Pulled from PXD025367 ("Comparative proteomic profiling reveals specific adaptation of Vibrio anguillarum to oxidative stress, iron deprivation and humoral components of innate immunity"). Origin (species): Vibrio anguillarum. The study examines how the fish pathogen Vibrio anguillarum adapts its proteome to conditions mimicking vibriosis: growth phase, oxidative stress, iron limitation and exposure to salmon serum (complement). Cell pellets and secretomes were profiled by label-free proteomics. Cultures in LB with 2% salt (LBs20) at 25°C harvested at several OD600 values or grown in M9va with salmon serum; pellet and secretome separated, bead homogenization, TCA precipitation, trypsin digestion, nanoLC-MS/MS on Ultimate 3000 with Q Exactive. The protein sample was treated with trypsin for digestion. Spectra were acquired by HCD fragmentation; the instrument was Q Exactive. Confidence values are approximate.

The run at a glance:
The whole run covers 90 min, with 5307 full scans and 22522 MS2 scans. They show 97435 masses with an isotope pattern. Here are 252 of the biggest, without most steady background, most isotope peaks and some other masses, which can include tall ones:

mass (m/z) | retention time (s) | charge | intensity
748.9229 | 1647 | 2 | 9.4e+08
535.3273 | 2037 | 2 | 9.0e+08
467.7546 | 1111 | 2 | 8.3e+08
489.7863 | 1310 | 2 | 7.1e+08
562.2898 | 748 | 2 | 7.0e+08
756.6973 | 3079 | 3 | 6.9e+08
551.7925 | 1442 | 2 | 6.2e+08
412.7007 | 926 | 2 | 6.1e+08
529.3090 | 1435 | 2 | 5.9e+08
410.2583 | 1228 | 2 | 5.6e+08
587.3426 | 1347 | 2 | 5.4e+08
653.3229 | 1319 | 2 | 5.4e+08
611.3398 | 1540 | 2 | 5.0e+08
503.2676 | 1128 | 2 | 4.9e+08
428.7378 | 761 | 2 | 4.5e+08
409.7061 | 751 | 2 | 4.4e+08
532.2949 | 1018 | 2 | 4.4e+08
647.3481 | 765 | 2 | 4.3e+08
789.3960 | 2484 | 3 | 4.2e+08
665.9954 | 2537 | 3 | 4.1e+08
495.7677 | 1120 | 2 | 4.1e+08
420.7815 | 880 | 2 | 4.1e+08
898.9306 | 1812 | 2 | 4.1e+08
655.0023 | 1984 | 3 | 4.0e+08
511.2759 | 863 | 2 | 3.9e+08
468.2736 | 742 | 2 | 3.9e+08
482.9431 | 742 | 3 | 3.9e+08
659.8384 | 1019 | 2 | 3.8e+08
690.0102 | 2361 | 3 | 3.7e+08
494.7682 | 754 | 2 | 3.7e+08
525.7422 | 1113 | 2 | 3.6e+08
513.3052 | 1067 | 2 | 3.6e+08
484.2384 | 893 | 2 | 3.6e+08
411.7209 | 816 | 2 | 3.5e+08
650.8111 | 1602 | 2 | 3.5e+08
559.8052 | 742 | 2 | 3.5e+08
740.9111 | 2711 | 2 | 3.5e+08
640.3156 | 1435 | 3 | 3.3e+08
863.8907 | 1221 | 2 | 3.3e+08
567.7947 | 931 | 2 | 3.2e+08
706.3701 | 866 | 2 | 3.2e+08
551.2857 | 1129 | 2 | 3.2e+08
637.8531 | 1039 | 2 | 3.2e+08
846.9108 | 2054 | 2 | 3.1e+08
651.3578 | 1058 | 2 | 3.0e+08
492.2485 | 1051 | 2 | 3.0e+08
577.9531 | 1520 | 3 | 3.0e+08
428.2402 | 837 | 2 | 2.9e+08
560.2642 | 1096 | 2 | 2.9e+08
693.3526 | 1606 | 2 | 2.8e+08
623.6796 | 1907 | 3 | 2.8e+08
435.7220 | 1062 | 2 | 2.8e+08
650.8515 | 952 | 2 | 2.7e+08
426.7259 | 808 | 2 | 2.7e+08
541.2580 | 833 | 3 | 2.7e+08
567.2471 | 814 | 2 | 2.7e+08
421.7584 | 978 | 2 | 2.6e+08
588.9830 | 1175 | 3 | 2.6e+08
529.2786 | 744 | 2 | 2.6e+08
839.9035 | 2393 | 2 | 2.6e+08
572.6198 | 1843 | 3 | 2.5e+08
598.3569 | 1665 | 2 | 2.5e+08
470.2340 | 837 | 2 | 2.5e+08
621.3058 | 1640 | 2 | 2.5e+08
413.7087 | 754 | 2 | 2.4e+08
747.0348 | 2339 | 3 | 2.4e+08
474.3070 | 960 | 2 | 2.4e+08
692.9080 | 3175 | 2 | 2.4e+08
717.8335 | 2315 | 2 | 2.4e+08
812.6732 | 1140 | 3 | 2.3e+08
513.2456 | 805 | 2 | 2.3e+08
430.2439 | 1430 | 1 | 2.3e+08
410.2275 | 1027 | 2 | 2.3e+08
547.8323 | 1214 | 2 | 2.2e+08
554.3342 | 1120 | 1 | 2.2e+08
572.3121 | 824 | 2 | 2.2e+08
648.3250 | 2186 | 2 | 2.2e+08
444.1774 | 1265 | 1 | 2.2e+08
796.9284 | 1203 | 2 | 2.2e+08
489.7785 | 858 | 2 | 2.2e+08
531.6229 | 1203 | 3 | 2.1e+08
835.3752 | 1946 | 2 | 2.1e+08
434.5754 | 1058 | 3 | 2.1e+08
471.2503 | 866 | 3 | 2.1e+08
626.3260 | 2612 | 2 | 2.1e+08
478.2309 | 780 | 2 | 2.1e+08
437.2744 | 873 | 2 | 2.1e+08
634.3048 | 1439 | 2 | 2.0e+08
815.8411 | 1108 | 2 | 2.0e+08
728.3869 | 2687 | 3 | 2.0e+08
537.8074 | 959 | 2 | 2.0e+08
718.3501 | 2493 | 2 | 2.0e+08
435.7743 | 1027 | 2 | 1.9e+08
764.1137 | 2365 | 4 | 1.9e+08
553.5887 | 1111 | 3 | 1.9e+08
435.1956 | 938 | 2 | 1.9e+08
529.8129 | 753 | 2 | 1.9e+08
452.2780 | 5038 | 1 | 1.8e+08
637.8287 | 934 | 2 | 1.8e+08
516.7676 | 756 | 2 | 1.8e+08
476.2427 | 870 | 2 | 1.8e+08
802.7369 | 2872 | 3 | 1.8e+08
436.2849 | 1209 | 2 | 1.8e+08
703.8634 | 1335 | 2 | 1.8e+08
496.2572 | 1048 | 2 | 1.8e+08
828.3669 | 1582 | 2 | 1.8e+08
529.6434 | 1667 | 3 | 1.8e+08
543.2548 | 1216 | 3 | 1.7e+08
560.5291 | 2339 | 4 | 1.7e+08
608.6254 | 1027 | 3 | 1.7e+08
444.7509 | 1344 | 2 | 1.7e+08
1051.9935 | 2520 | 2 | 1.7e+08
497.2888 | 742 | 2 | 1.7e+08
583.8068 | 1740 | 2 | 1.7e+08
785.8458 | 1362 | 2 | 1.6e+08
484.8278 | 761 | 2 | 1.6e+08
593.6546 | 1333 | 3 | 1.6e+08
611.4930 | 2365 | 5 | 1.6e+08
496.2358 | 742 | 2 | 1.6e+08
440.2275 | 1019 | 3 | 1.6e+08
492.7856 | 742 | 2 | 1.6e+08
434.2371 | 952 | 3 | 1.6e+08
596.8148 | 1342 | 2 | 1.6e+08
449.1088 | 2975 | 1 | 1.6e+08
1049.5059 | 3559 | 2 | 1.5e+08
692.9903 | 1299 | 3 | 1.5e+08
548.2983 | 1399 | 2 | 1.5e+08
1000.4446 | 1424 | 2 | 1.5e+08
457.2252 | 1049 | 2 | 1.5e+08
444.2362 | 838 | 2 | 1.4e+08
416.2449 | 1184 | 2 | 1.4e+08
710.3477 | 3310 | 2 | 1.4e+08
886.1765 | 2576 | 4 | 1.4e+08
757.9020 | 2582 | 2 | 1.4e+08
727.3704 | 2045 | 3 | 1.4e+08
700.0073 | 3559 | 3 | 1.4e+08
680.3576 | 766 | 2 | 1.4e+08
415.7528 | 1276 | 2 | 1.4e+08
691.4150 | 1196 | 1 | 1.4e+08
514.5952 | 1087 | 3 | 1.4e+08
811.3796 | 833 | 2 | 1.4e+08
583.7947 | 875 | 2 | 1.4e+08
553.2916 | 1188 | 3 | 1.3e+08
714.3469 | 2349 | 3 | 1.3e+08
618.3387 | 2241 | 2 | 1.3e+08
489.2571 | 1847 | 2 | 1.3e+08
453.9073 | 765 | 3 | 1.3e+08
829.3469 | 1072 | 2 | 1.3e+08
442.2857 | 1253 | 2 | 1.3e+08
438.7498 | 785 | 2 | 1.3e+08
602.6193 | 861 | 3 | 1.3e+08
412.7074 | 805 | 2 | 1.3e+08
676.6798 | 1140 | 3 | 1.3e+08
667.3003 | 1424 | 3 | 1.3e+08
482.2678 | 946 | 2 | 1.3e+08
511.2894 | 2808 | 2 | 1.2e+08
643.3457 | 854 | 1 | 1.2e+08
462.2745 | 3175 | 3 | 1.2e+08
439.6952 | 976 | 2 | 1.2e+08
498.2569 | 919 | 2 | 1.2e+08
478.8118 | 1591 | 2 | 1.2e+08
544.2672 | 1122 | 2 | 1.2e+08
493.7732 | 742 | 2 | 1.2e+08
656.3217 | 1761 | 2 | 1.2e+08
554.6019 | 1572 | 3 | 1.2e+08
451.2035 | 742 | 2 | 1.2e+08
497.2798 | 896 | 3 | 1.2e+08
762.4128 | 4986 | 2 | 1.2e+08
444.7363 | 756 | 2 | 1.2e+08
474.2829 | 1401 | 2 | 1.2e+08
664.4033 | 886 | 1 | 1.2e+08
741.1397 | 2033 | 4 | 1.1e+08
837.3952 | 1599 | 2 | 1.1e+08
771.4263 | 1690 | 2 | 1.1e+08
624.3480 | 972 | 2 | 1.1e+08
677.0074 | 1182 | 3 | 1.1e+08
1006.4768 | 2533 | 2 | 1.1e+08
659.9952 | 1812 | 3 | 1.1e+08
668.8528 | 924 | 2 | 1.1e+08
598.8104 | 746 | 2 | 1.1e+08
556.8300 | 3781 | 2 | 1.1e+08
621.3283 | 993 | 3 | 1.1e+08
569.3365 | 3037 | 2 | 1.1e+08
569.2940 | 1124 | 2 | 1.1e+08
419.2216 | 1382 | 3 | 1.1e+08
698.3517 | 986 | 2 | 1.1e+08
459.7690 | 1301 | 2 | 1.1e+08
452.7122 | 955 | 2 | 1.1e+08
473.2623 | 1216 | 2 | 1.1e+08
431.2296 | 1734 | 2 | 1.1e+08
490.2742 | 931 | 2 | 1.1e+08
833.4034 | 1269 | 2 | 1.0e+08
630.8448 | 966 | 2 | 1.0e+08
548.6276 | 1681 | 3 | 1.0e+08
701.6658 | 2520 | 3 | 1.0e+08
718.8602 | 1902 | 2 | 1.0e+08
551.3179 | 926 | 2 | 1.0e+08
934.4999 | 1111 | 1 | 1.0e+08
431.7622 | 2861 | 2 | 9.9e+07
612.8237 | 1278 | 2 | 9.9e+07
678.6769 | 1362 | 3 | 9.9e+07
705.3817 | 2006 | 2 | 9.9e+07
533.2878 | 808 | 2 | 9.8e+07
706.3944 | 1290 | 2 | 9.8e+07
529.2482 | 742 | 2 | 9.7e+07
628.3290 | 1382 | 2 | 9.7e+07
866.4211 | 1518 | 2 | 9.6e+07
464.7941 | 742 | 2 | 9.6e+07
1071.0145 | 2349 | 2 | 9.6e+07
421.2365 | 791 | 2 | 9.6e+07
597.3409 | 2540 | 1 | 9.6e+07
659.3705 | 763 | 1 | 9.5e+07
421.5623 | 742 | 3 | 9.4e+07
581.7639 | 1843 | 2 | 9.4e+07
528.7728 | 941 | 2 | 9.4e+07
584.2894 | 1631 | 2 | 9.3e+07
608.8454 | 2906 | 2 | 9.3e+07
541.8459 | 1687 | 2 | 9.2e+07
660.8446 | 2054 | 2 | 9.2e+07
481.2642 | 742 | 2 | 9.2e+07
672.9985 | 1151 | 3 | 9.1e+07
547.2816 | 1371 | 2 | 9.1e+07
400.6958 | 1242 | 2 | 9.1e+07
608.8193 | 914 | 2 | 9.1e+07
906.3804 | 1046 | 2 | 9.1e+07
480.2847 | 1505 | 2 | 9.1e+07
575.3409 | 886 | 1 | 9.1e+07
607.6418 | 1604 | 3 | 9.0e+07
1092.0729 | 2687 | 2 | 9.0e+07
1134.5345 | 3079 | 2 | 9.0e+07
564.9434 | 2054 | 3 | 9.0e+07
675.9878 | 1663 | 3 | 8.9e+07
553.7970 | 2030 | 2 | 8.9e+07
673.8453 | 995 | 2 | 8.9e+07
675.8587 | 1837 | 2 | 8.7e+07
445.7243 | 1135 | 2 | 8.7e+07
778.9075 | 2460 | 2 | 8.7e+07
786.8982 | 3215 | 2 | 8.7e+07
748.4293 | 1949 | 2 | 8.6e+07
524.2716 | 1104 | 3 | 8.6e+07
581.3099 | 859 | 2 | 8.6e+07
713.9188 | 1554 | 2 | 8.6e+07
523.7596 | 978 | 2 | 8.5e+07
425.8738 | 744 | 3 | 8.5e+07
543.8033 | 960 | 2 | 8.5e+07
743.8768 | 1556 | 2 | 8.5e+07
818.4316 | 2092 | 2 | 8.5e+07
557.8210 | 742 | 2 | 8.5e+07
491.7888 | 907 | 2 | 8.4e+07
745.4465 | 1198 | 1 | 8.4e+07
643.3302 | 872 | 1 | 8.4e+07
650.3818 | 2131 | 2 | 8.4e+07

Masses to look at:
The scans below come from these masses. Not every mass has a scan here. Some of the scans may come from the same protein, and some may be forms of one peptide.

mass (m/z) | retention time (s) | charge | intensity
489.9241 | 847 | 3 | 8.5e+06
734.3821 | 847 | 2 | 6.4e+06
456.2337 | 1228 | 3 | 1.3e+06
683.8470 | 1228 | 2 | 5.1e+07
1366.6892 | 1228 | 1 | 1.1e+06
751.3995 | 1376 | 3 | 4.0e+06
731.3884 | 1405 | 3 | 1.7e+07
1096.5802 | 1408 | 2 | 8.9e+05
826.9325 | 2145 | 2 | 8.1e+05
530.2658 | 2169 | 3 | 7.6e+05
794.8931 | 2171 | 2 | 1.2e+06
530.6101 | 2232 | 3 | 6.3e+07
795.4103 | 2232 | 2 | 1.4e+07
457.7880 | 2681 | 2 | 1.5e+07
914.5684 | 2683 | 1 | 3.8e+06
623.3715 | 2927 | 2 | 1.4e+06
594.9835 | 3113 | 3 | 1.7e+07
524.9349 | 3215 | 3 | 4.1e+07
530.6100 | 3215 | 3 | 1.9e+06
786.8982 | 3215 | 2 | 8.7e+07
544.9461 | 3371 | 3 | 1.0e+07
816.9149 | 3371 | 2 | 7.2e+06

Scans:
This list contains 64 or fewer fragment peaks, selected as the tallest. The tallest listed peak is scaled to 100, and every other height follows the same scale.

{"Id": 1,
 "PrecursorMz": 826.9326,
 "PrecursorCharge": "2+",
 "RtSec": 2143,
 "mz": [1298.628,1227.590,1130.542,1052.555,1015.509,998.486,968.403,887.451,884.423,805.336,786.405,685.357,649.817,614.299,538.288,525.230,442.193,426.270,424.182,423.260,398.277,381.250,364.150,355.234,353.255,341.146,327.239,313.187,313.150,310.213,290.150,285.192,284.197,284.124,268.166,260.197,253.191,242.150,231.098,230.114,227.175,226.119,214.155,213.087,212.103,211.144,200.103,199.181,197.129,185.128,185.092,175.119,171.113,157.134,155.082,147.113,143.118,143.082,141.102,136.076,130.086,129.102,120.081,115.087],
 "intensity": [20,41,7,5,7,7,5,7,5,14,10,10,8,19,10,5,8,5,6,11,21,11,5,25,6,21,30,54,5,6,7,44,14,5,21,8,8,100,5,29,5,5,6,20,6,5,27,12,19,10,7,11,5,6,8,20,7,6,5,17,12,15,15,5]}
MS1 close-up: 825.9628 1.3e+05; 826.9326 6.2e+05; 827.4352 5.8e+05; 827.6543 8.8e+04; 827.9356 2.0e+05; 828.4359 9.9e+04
Candidate: AGLIAPDQTTFDYIK, probability 99%
Labelled peaks:
242.15,b3
1227.59,y10
327.24,a4
230.11,internal QT
355.23,b4
341.15,internal PDQ
398.28,a5
147.11,y1
1298.63,y11
213.09,internal PD
614.30,y10++
136.08,immonium Y
120.08,immonium F
129.10,y1-H2O
284.20,internal GLI
199.18,internal LI-CO
130.09,y1-NH3
423.26,y3
538.29,y4
685.36,y5
786.41,y6
185.13,internal IA
442.19,internal PDQT
649.82,y11++
260.20,y2
1130.54,y9
1015.51,y8
887.45,y7
185.09,internal PD-CO
143.12,internal GL-CO
998.49,y8-NH3
212.10,internal QT-H2O
214.16,a3
157.13,internal IA-CO
171.11,internal GL
364.15,internal TFD
426.27,b5
227.18,internal LI
284.12,internal APD

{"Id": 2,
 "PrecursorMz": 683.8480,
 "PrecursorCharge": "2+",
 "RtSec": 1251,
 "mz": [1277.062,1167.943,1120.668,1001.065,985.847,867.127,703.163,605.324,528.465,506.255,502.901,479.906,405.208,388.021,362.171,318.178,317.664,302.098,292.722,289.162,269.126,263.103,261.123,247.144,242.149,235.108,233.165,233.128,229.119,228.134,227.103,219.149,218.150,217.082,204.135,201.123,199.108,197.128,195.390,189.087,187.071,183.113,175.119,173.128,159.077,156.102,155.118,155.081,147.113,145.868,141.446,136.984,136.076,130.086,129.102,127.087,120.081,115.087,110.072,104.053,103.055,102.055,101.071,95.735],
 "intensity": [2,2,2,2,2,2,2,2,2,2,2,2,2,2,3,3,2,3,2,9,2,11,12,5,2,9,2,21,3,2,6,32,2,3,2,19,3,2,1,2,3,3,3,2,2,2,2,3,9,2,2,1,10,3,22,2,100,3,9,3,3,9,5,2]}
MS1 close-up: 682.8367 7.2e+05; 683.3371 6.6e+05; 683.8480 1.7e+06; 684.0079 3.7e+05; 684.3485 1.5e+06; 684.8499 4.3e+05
Candidate: VFDADITVTSNGK, probability 99%
Labelled peaks:
120.08,immonium F
219.15,a2
129.10,y1-H2O
201.12,internal TV
263.10,internal FD
147.11,y1
235.11,internal FD-CO
247.14,b2
130.09,y1-NH3
183.11,internal TV-H2O
302.10,internal DAD
362.17,b3
229.12,internal DI
187.07,internal DA
318.18,y3
506.26,y5
173.13,internal TV-CO
605.32,y6
204.14,y2
159.08,internal DA-CO
189.09,internal TS
405.21,y4

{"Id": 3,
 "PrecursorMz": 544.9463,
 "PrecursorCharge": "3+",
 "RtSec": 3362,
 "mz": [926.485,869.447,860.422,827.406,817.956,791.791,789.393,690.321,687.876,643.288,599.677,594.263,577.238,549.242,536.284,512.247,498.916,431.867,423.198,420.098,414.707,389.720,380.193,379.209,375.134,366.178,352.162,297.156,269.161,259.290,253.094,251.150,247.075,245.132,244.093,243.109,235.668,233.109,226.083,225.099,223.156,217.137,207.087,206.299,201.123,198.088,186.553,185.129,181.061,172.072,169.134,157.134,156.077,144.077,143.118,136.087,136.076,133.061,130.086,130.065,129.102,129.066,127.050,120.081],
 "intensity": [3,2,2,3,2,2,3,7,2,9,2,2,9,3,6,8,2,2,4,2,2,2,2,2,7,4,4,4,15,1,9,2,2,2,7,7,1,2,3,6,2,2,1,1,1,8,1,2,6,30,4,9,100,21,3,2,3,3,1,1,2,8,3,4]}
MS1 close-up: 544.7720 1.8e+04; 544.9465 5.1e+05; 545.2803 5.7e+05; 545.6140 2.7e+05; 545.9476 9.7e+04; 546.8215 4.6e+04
Candidate: (carb)-QAVDHLVALMDQLH, probability 75%
Labelled peaks:
156.08,y1
172.07,b1
144.08,a1
269.16,y2
157.13,internal AL-CO
253.09,internal DH
643.29,y5
577.24,b5-NH3
512.25,y4
243.11,b2
375.13,internal MDQ
244.09,internal DQ
690.32,b6-NH3
225.10,b2-H2O
352.16,internal VDH
366.18,internal DHL
423.20,internal AVDH
789.39,b7-NH3
226.08,b2-NH3
827.41,y7
926.49,y8
251.15,y2-H2O
594.26,b5
380.19,y3-NH3
185.13,internal AL
860.42,b8-NH3
379.21,y3-H2O
217.14,internal LM-CO
245.13,internal LM
247.08,internal MD

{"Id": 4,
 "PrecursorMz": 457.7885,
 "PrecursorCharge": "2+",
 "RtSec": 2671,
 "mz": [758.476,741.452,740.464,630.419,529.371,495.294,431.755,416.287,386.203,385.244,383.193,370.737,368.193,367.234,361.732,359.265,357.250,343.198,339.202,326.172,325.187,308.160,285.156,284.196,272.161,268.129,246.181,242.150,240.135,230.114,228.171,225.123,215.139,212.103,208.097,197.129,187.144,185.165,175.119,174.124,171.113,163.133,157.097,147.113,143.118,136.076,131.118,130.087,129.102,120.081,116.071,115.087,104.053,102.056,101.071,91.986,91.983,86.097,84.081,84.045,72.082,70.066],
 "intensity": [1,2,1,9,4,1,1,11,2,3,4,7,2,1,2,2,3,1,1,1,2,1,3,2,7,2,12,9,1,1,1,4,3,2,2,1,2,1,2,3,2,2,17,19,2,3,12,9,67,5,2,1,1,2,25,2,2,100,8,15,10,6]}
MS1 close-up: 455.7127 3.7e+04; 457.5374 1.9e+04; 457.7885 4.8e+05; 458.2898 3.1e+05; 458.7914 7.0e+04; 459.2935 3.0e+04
Candidate: (carb)-LQTLGLVK, probability 90%
Labelled peaks:
86.10,immonium L/I
129.10,a1
101.07,immonium Q
147.11,y1
157.10,b1
84.05,immonium Q-NH3
246.18,y2
416.29,y4
72.08,immonium V
630.42,y6
130.09,y1-NH3
84.08,immonium K-NH3
370.74,y7-H2O++
272.16,internal TLG
529.37,y5
285.16,b2
385.24,internal TLGL
215.14,internal TL
268.13,b2-NH3
368.19,b3-H2O
284.20,internal LGL
187.14,internal TL-CO
741.45,y7-NH3
171.11,internal LG
359.27,y3
212.10,internal QT-H2O
143.12,internal LG-CO
325.19,internal QTL-H2O
386.20,b3
197.13,internal TL-H2O
230.11,internal QT
343.20,internal QTL
758.48,y7
740.46,y7-H2O
228.17,y2-H2O

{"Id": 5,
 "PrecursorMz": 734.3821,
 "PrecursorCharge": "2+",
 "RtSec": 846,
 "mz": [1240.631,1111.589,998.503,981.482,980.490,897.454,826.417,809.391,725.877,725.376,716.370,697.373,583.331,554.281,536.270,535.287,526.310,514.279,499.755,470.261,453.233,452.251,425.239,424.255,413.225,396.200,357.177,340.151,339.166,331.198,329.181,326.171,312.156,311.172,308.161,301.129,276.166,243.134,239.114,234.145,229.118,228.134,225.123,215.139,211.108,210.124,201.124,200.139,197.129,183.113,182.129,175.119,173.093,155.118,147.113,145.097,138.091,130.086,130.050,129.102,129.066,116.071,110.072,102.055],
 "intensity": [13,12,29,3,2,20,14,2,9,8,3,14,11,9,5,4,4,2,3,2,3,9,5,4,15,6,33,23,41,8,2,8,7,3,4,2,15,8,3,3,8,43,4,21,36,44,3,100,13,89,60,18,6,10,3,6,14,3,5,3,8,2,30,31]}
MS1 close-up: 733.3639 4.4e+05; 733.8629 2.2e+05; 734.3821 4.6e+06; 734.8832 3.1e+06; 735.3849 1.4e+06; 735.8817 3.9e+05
Candidate: QVEITAENGLHTR, probability 99%
Labelled peaks:
200.14,a2
210.12,b2-H2O
228.13,b2
339.17,b3-H2O
211.11,b2-NH3
357.18,b3
102.06,immonium E
110.07,immonium H
998.50,y9
340.15,b3-NH3
215.14,internal IT
897.45,y8
175.12,y1
276.17,y2
413.23,y3
697.37,y6
826.42,y7
197.13,internal IT-H2O
1240.63,y11
1111.59,y10
583.33,y5
554.28,b5-NH3
452.25,b4-H2O
725.88,precursor-H2O++ isotope
229.12,internal VE
243.13,internal EI
725.38,precursor-H2O++
173.09,internal TA
145.10,internal TA-CO
396.20,y3-NH3
225.12,internal EI-H2O
526.31,y4
453.23,b4-NH3
981.48,y9-NH3
499.76,y9++
201.12,internal VE-CO
239.11,internal HT
470.26,b4
329.18,a3
980.49,y9-H2O
809.39,y7-NH3

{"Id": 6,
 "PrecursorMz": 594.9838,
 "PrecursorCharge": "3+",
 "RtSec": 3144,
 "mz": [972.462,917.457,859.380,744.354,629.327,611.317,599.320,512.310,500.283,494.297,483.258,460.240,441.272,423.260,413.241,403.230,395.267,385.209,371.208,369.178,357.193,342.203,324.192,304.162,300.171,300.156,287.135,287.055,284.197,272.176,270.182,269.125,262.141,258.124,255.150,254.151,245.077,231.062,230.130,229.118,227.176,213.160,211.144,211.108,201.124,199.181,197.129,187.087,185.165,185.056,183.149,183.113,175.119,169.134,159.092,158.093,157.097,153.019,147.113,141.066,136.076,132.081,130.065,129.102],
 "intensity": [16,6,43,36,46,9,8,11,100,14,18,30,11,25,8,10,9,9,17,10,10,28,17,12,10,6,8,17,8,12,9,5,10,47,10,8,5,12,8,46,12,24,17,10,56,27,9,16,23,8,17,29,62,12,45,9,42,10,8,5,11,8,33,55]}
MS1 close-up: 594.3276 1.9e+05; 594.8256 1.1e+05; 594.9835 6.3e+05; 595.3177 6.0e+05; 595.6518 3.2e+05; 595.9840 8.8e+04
Candidate: no confident match

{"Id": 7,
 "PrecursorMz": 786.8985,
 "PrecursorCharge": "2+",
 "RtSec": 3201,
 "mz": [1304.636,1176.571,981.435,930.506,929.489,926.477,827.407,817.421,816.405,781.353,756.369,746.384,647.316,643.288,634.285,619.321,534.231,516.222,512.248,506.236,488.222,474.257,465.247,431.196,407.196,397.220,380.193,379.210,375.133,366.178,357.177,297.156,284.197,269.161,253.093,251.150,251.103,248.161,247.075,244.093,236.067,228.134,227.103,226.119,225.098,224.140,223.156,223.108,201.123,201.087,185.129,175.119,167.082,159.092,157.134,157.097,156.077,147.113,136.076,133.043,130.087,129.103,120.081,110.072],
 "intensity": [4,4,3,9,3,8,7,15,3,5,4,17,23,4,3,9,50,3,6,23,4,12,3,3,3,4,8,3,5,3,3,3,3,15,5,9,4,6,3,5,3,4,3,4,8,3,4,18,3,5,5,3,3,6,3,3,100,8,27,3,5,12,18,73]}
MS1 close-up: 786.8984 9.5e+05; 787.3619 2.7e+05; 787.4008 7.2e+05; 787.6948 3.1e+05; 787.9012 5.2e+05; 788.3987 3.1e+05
Candidate: (pyro)-QAVDHLVALMDQLH, probability 99%
Labelled peaks:
156.08,y1
110.07,immonium H
534.23,b5
506.24,a5
647.32,b6
746.38,b7
817.42,b8
269.16,y2
930.51,b9
251.15,y2-H2O
619.32,a6
380.19,y3-NH3
926.48,y8
225.10,internal DH-CO
827.41,y7
512.25,y4
244.09,internal DQ
375.13,internal MDQ
253.09,internal DH
185.13,internal AL
643.29,y5
397.22,y3
1304.64,b12
1176.57,b11
756.37,y6
247.08,internal MD
284.20,internal LVA
357.18,internal DQL
366.18,internal DHL
379.21,y3-H2O
157.13,internal AL-CO
431.20,internal ALMD
465.25,internal VDHL
516.22,b5-H2O

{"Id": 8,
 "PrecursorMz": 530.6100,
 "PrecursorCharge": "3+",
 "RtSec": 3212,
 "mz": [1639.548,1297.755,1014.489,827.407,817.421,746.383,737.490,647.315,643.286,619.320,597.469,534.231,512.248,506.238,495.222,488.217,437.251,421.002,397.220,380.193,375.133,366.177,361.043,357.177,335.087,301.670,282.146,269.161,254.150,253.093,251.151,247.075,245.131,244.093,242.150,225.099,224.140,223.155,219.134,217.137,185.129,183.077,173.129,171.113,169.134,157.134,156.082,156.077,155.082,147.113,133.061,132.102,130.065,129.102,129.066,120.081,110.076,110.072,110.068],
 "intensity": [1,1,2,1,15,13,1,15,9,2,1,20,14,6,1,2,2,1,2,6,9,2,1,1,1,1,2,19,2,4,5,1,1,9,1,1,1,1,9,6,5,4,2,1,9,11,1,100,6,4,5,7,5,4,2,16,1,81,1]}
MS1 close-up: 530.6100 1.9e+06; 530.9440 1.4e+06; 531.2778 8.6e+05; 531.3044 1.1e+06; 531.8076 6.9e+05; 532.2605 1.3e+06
Against scan 7, this peptide measures about 17.03 Da heavier. The peaks in common include that scan's y1, y2, y3, y4, y5 and y7.
Candidate: QAVDHLVALMDQLH, probability 90%
Labelled peaks:
156.08,y1
110.07,immonium H
534.23,b5-NH3
269.16,y2
817.42,b8-NH3
647.32,b6-NH3
512.25,y4
746.38,b7-NH3
157.13,internal AL-CO
643.29,y5
244.09,internal DQ
375.13,internal MDQ
217.14,internal LM-CO
380.19,y3-NH3
185.13,internal AL
251.15,y2-H2O
183.08,b2-NH3
253.09,internal DH
366.18,internal DHL
397.22,y3
488.22,internal LMDQ
282.15,b3-NH3
357.18,internal DQL
827.41,y7
245.13,internal LM
242.15,internal QL
495.22,y4-NH3
225.10,internal DH-CO
171.11,internal AV
247.08,internal MD

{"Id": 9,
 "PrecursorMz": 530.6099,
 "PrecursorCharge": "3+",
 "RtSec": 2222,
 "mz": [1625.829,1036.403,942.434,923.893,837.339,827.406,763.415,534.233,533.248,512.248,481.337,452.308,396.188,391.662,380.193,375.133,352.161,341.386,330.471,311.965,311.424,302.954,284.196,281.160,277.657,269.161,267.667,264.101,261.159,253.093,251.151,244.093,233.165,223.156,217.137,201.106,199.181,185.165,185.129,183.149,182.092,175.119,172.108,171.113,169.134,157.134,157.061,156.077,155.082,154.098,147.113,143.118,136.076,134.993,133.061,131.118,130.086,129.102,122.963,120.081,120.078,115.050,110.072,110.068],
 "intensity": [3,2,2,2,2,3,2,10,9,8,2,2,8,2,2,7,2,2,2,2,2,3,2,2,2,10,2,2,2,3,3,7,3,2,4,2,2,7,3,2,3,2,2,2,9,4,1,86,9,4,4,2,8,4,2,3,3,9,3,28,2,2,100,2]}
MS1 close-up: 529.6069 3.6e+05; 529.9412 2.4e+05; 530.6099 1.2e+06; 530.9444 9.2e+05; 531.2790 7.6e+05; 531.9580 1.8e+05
The same precursor as scan 8, but 17 min earlier. Shared peaks include that scan's y1, y2, y4 and y7.
Candidate: QAVDHLVALMDQLH, probability 90%
Labelled peaks:
110.07,immonium H
156.08,y1
534.23,b5-NH3
269.16,y2
533.25,b5-H2O
512.25,y4
396.19,b4-H2O
375.13,internal MDQ
244.09,internal DQ
157.13,internal AL-CO
253.09,internal DH
251.15,y2-H2O
185.13,internal AL
827.41,y7
182.09,b2-H2O
172.11,a2
763.42,b7
380.19,y3-NH3
171.11,internal AV
352.16,internal VDH
284.20,internal LVA
281.16,b3-H2O
143.12,internal AV-CO

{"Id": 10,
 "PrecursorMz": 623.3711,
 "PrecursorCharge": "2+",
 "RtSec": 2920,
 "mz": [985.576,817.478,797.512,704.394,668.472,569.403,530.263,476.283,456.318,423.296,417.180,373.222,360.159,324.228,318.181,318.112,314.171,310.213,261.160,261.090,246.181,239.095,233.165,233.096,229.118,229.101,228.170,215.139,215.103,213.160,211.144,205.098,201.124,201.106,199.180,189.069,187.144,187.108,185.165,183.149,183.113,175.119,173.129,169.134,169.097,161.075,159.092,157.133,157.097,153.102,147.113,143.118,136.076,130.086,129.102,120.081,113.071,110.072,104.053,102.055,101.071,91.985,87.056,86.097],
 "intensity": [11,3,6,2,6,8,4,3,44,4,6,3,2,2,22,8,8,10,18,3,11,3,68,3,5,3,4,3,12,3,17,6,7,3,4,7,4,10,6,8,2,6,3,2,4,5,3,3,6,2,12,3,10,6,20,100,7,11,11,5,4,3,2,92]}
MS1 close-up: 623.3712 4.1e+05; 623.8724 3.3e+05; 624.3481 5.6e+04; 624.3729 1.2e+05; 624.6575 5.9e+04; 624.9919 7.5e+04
Candidate: LFGMEVLPLVK, probability 99%
Labelled peaks:
120.08,immonium F
86.10,immonium L/I
233.17,a2
456.32,y4
318.18,b3
129.10,y1-H2O
261.16,b2
211.14,internal LP
147.11,y1
246.18,y2
985.58,y9
104.05,immonium M
310.21,internal VLP
183.15,internal LP-CO
318.11,internal GME
569.40,y5
201.12,internal EV-CO
189.07,internal GM
130.09,y1-NH3
797.51,y7
417.18,internal GMEV
205.10,internal FG
185.17,internal VL-CO
668.47,y6
229.12,internal EV
161.08,internal GM-CO
102.06,immonium E
228.17,y2-H2O
423.30,internal VLPL
213.16,internal VL
261.09,internal ME
233.10,internal ME-CO
324.23,internal LPL
360.16,internal MEV
Probably mixed in: DVVILLDSITR, 2+, precursor 622.37. Ions: y1 175.12, b2 215.10, b3 314.17, y4 476.28, y6 704.39, y7 817.48

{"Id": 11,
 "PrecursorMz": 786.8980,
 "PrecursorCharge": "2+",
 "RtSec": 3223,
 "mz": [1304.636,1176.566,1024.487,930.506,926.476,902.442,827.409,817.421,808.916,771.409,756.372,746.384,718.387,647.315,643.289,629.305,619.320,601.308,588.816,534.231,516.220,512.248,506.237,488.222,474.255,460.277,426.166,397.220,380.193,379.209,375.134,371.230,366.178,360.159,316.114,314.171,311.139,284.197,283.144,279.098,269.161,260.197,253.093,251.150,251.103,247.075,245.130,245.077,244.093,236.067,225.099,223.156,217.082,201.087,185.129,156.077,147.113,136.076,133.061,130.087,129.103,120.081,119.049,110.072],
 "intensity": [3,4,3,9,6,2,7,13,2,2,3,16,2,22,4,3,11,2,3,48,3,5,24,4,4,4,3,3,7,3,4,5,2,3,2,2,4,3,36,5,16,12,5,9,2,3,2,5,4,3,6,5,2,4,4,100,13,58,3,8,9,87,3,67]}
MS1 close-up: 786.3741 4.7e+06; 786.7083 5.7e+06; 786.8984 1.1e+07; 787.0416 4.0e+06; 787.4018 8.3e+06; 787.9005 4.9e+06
The same precursor as scan 7 and at about the same time. The peaks in common include scan 7's y1, y2, y3, y4, y5, y6, y7 and y8.
Candidate: (pyro)-QAVDHLVALMDQLH, probability 99%
Labelled peaks:
156.08,y1
110.07,immonium H
534.23,b5
506.24,a5
647.32,b6
746.38,b7
269.16,y2
817.42,b8
619.32,a6
251.15,y2-H2O
930.51,b9
380.19,y3-NH3
827.41,y7
225.10,internal DH-CO
926.48,y8
512.25,y4
253.09,internal DH
643.29,y5
375.13,internal MDQ
185.13,internal AL
244.09,internal DQ
1176.57,b11
756.37,y6
397.22,y3
247.08,internal MD
379.21,y3-H2O
284.20,internal LVA
360.16,internal LMD
516.22,b5-H2O
1304.64,b12
588.82,y10++
629.31,b6-H2O
366.18,internal DHL
718.39,a7
245.13,internal LM

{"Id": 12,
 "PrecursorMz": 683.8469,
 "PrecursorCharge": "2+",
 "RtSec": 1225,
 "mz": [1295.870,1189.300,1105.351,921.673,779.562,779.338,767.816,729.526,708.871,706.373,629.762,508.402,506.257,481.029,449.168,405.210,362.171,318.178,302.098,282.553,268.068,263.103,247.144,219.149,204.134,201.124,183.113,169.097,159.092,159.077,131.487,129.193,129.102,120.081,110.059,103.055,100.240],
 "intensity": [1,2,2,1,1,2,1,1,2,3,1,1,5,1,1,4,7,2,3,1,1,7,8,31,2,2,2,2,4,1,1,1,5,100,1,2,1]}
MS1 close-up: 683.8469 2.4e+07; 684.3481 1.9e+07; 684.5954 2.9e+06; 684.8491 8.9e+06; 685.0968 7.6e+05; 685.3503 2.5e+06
Same precursor as scan 2 and at about the same time. Recurring here: that scan's b2, b3, y2, y3, y4 and y5.
Candidate: VFDADITVTSNGK, probability 99%
Labelled peaks:
120.08,immonium F
219.15,a2
247.14,b2
362.17,b3
263.10,internal FD
129.10,y1-H2O
506.26,y5
405.21,y4
706.37,y7
302.10,internal DAD
204.13,y2
201.12,internal TV
318.18,y3
183.11,internal TV-H2O
449.17,internal FDAD

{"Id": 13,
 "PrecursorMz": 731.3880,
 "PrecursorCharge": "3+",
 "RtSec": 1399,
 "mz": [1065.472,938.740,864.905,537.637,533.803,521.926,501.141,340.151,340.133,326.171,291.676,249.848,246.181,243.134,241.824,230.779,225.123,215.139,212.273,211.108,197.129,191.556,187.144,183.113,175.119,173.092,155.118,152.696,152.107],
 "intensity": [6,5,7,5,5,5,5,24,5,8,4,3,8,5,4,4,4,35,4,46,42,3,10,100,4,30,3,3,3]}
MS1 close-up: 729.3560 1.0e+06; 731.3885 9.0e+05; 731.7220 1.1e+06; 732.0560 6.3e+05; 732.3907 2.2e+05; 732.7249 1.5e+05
Candidate: (pyro)-QVEITAENGLHTRPAAQFVK, probability 60%
Labelled peaks:
183.11,a2
211.11,b2
197.13,y3++
215.14,internal IT
173.09,internal TA
340.15,b3
187.14,internal IT-CO
246.18,y2
243.13,internal EI
225.12,internal EI-H2O

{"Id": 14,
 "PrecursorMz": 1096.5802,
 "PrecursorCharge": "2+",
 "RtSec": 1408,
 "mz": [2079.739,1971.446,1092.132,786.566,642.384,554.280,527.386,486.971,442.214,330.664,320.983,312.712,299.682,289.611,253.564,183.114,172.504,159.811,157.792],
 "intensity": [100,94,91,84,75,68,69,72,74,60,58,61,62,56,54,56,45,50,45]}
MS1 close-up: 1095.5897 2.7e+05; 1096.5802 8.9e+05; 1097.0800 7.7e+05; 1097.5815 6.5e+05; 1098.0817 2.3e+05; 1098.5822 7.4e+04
Candidate: (pyro)-QVEITAENGLHTRPAAQFVK, probability 60%
Labelled peaks:
554.28,b5
183.11,a2

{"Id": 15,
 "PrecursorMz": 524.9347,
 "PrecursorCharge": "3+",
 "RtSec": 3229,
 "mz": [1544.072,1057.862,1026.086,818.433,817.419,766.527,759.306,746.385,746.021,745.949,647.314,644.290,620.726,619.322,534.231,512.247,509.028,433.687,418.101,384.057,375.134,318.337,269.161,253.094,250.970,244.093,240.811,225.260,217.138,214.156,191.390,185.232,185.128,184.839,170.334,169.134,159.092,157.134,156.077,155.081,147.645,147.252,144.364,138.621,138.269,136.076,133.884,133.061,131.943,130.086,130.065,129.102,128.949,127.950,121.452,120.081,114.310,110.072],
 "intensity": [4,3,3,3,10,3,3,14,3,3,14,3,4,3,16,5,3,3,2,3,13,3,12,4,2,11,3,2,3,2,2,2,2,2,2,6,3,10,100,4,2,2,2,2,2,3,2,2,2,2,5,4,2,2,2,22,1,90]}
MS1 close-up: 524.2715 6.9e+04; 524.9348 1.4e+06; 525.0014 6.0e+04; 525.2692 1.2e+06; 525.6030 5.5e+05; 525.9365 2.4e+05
The same neutral mass as scan 7, at another charge and at about the same time. Shared peaks include that scan's b5, b6, b7, b8, y1, y2 and y4.
Candidate: (pyro)-QAVDHLVALMDQLH, probability 99%
Labelled peaks:
156.08,y1
110.07,immonium H
534.23,b5
647.31,b6
746.39,b7
375.13,internal MDQ
269.16,y2
244.09,internal DQ
817.42,b8
157.13,internal AL-CO
512.25,y4
155.08,a2
253.09,internal DH
619.32,a6
185.13,internal AL

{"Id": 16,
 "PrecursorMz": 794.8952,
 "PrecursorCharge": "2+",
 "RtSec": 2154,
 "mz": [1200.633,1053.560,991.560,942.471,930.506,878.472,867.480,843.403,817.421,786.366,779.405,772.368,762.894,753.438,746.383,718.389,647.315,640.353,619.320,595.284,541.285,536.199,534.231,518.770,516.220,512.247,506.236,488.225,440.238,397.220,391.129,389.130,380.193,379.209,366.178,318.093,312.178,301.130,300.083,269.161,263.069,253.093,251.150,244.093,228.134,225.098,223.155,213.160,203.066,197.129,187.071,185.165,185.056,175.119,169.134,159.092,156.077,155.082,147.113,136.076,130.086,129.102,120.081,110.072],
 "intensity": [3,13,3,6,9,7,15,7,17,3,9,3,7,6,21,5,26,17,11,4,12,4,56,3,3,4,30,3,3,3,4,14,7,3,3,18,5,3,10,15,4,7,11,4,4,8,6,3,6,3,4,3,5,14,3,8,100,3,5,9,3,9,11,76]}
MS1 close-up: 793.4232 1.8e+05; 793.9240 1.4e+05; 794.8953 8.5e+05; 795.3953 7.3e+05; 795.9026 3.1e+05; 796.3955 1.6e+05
Relative to scan 7, the neutral mass is about 15.99 Da heavier. Recurring here: that scan's b6, b7, b8, b9, y1, y2, y3 and y4. Moved by the same mass: scan 7's y6 to 772.37, y7 to 843.40, y8 to 942.47.
Candidate: (pyro)-QAVDHLVALM(ox)DQLH, probability 99%
Labelled peaks:
156.08,y1
110.07,immonium H
534.23,b5
506.24,a5
647.32,b6
746.38,b7
817.42,b8
269.16,y2
619.32,a6
251.15,y2-H2O
930.51,b9
779.41,y7-CH4SO
225.10,internal DH-CO
878.47,y8-CH4SO
380.19,y3-NH3
762.89,precursor-CH4SO++
253.09,internal DH
843.40,y7
942.47,y8
718.39,a7
244.09,internal DQ
512.25,y4
595.28,y5-CH4SO
391.13,internal M(ox)DQ
263.07,internal M(ox)D
366.18,internal DHL
155.08,a2
772.37,y6
397.22,y3
213.16,internal LV
991.56,y9-CH4SO
516.22,b5-H2O
379.21,y3-H2O
185.17,internal LV-CO

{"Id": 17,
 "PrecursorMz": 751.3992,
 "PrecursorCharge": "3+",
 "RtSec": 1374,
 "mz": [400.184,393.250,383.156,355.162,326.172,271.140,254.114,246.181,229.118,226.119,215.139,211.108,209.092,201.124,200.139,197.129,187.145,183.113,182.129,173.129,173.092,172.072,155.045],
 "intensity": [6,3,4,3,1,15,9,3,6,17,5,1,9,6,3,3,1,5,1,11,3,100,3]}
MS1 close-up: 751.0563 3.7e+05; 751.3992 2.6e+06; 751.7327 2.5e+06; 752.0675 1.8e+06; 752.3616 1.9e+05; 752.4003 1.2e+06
Candidate: (carb)-QVEITAENGLHTRPAAQFVK, probability 40%
Labelled peaks:
172.07,b1
271.14,b2
254.11,b2-NH3
229.12,internal VE
201.12,internal VE-CO
400.18,b3
215.14,internal IT
383.16,b3-NH3
173.09,internal TA
393.25,y3
197.13,y3++
246.18,y2
187.15,internal IT-CO
211.11,internal VE-H2O

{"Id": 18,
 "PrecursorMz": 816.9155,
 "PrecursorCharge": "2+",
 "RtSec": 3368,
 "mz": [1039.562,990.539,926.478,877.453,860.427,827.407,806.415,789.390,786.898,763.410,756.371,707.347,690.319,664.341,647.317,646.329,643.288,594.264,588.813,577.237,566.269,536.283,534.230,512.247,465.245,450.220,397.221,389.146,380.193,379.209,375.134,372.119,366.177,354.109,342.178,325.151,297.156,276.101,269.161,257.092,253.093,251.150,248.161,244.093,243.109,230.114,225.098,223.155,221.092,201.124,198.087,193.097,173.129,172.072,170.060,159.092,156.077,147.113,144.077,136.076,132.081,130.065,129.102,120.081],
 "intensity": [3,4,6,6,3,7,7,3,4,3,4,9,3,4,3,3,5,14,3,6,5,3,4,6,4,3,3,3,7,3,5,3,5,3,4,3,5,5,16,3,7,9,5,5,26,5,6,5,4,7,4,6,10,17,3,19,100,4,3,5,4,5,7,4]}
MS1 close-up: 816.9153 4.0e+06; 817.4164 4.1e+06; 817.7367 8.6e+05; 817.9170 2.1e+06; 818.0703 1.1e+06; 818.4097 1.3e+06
Relative to scan 8, the neutral mass is about 43.01 Da heavier. Shared peaks include scan 8's y1, y2, y3, y4, y5 and y7.
Candidate: (carb)-QAVDHLVALMDQLH, probability 85%
Labelled peaks:
156.08,y1
243.11,b2
172.07,b1
269.16,y2
594.26,b5
251.15,y2-H2O
707.35,b6
380.19,y3-NH3
806.42,b7
827.41,y7
253.09,internal DH
577.24,b5-NH3
926.48,y8
512.25,y4
877.45,b8
225.10,b2-H2O
366.18,internal DHL
643.29,y5
375.13,internal MDQ
244.09,internal DQ
566.27,a5
990.54,b9
756.37,y6
465.25,internal VDHL
342.18,b3
588.81,y10++
1039.56,y9
397.22,y3
789.39,b7-NH3
860.43,b8-NH3
379.21,y3-H2O
690.32,b6-NH3
144.08,a1
325.15,b3-NH3
646.33,y11++

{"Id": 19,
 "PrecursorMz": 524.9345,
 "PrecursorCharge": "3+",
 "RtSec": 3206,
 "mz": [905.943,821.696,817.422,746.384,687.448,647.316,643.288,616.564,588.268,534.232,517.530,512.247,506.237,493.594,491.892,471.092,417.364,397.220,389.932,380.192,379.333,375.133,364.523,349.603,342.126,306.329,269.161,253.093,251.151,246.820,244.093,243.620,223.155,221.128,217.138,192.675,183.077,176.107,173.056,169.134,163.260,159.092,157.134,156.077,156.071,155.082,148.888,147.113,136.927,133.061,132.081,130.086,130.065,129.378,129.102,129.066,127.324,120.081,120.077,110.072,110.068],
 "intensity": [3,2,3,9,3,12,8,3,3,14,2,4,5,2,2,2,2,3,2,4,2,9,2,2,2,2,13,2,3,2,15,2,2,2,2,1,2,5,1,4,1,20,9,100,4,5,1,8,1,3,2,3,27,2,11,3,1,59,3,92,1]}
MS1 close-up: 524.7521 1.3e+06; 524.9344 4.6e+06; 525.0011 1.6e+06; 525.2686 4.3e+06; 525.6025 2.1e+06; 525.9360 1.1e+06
The same neutral mass as scan 11, in a different charge state and at about the same time. Recurring here: scan 11's b6, b7, b8, y1, y2, y3, y4 and y5.
Candidate: (pyro)-QAVDHLVALMDQLH, probability 99%
Labelled peaks:
156.08,y1
110.07,immonium H
244.09,internal DQ
534.23,b5
269.16,y2
647.32,b6
375.13,internal MDQ
746.38,b7
643.29,y5
506.24,a5
155.08,a2
380.19,y3-NH3
512.25,y4
817.42,b8
251.15,y2-H2O
397.22,y3
183.08,b2
253.09,internal DH

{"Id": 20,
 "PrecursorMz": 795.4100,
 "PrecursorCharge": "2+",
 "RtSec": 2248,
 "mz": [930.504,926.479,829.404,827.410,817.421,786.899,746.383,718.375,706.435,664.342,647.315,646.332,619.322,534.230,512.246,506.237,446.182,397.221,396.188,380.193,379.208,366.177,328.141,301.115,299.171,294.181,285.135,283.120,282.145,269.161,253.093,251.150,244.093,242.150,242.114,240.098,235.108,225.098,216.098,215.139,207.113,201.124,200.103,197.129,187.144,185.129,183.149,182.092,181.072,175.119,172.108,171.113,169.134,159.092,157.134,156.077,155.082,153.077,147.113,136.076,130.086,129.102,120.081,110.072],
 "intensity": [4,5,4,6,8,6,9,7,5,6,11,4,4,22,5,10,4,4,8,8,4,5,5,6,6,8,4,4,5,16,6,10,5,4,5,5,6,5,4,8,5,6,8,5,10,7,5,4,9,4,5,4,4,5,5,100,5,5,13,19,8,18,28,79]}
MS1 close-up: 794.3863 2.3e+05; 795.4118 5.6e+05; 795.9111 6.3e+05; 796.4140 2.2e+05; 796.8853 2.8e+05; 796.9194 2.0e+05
The same neutral mass as scan 9, in a different charge state and at about the same time. Shared peaks include scan 9's y1, y2, y4 and y7.
Candidate: QAVDHLVALMDQLH, probability 99%
Labelled peaks:
156.08,y1
110.07,immonium H
534.23,b5-NH3
269.16,y2
647.32,b6-NH3
251.15,y2-H2O
746.38,b7-NH3
200.10,b2
817.42,b8-NH3
380.19,y3-NH3
396.19,b4-H2O
185.13,internal AL
253.09,internal DH
664.34,b6
299.17,b3
786.90,precursor-NH3++
827.41,y7
225.10,internal DH-CO
157.13,internal AL-CO
172.11,a2
512.25,y4
366.18,internal DHL
926.48,y8
282.15,b3-NH3
244.09,internal DQ
171.11,internal AV
397.22,y3
182.09,b2-H2O
930.50,b9-NH3
242.15,internal QL
216.10,internal DQ-CO
646.33,y11++
379.21,y3-H2O

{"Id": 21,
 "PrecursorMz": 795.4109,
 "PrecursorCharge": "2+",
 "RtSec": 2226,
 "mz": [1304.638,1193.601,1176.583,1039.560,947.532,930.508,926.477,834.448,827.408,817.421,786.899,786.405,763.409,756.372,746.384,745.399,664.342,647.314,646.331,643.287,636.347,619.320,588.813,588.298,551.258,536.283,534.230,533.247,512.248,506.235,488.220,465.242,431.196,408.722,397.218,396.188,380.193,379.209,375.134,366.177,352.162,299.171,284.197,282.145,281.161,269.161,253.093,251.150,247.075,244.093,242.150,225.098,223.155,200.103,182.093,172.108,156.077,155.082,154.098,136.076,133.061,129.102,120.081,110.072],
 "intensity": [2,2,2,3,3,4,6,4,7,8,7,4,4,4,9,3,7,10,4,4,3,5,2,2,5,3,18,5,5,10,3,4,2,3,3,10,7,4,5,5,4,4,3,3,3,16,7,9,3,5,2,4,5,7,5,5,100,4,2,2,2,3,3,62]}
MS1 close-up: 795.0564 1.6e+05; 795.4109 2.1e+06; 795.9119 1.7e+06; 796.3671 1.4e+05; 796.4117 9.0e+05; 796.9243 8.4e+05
The same neutral mass as scan 9, at another charge and at about the same time. Shared peaks include scan 9's b7, y1, y2, y4 and y7.
Candidate: QAVDHLVALMDQLH, probability 99%
Labelled peaks:
156.08,y1
110.07,immonium H
534.23,b5-NH3
269.16,y2
396.19,b4-H2O
647.31,b6-NH3
251.15,y2-H2O
746.38,b7-NH3
817.42,b8-NH3
253.09,internal DH
786.90,precursor-NH3++
380.19,y3-NH3
200.10,b2
827.41,y7
664.34,b6
926.48,y8
172.11,a2
512.25,y4
182.09,b2-H2O
551.26,b5
375.13,internal MDQ
366.18,internal DHL
533.25,b5-H2O
244.09,internal DQ
299.17,b3
646.33,y11++
643.29,y5
756.37,y6
763.41,b7
786.41,precursor-H2O++
930.51,b9-NH3
225.10,internal DH-CO
352.16,internal VDH
379.21,y3-H2O
834.45,b8
282.15,b3-NH3
281.16,b3-H2O
247.08,internal MD
745.40,b7-H2O
636.35,a6
397.22,y3
1039.56,y9
488.22,internal LMDQ
947.53,b9
408.72,b8-H2O++
284.20,internal LVA
1176.58,b11-NH3
588.81,y10++
1304.64,b12-NH3
588.30,b11-H2O++
431.20,internal ALMD
242.15,internal QL
1193.60,b11

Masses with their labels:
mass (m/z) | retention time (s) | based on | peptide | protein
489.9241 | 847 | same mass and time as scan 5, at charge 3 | QVEITAENGLHTR | Phosphocarrier protein HPr (A0A191W2J9)
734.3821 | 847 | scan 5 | QVEITAENGLHTR | Phosphocarrier protein HPr (A0A191W2J9)
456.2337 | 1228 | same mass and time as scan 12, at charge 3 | VFDADITVTSNGK | Phosphocarrier protein HPr (A0A191W2J9)
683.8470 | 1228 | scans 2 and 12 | VFDADITVTSNGK | Phosphocarrier protein HPr (A0A191W2J9)
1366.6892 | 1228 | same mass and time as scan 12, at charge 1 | VFDADITVTSNGK | Phosphocarrier protein HPr (A0A191W2J9)
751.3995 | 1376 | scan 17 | (carb)-QVEITAENGLHTRPAAQFVK (only a guess) | Phosphocarrier protein HPr (A0A191W2J9), if the peptide is right
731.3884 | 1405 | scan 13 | (pyro)-QVEITAENGLHTRPAAQFVK (uncertain) | Phosphocarrier protein HPr (A0A191W2J9), if the peptide is right
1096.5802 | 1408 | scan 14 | (pyro)-QVEITAENGLHTRPAAQFVK (uncertain) | Phosphocarrier protein HPr (A0A191W2J9), if the peptide is right
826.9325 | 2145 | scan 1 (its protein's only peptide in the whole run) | AGLIAPDQTTFDYIK | leuC (rests on one peptide)
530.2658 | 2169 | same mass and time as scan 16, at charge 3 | (pyro)-QAVDHLVALM(ox)DQLH | Phosphocarrier protein HPr (A0A191W2J9)
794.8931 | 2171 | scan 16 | (pyro)-QAVDHLVALM(ox)DQLH | Phosphocarrier protein HPr (A0A191W2J9)
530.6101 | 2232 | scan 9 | QAVDHLVALMDQLH | Phosphocarrier protein HPr (A0A191W2J9)
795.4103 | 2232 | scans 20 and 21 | QAVDHLVALMDQLH | Phosphocarrier protein HPr (A0A191W2J9)
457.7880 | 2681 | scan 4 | (carb)-LQTLGLVK | Phosphocarrier protein HPr (A0A191W2J9)
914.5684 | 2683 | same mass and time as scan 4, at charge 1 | (carb)-LQTLGLVK | Phosphocarrier protein HPr (A0A191W2J9)
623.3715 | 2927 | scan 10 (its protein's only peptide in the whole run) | LFGMEVLPLVK | nqrD (rests on one peptide)
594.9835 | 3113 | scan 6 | not assigned | -
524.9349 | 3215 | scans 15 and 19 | (pyro)-QAVDHLVALMDQLH | Phosphocarrier protein HPr (A0A191W2J9)
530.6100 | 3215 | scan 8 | QAVDHLVALMDQLH | Phosphocarrier protein HPr (A0A191W2J9)
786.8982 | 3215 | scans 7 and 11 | (pyro)-QAVDHLVALMDQLH | Phosphocarrier protein HPr (A0A191W2J9)
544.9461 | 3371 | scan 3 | (carb)-QAVDHLVALMDQLH (uncertain) | Phosphocarrier protein HPr (A0A191W2J9), if the peptide is right
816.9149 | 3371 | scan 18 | (carb)-QAVDHLVALMDQLH | Phosphocarrier protein HPr (A0A191W2J9)

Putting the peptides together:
- Scans 2, 4, 5, 7, 8, 9, 11, 12, 15, 16, 18, 19, 20 and 21: 4 peptides of Phosphocarrier protein HPr (DYL72_12465, A0A191W2J9). These scans cover residues 5-17, 28-40, 50-57 and 72-85 of its 85 residues. Scans 3, 13, 14 and 17 may belong here too.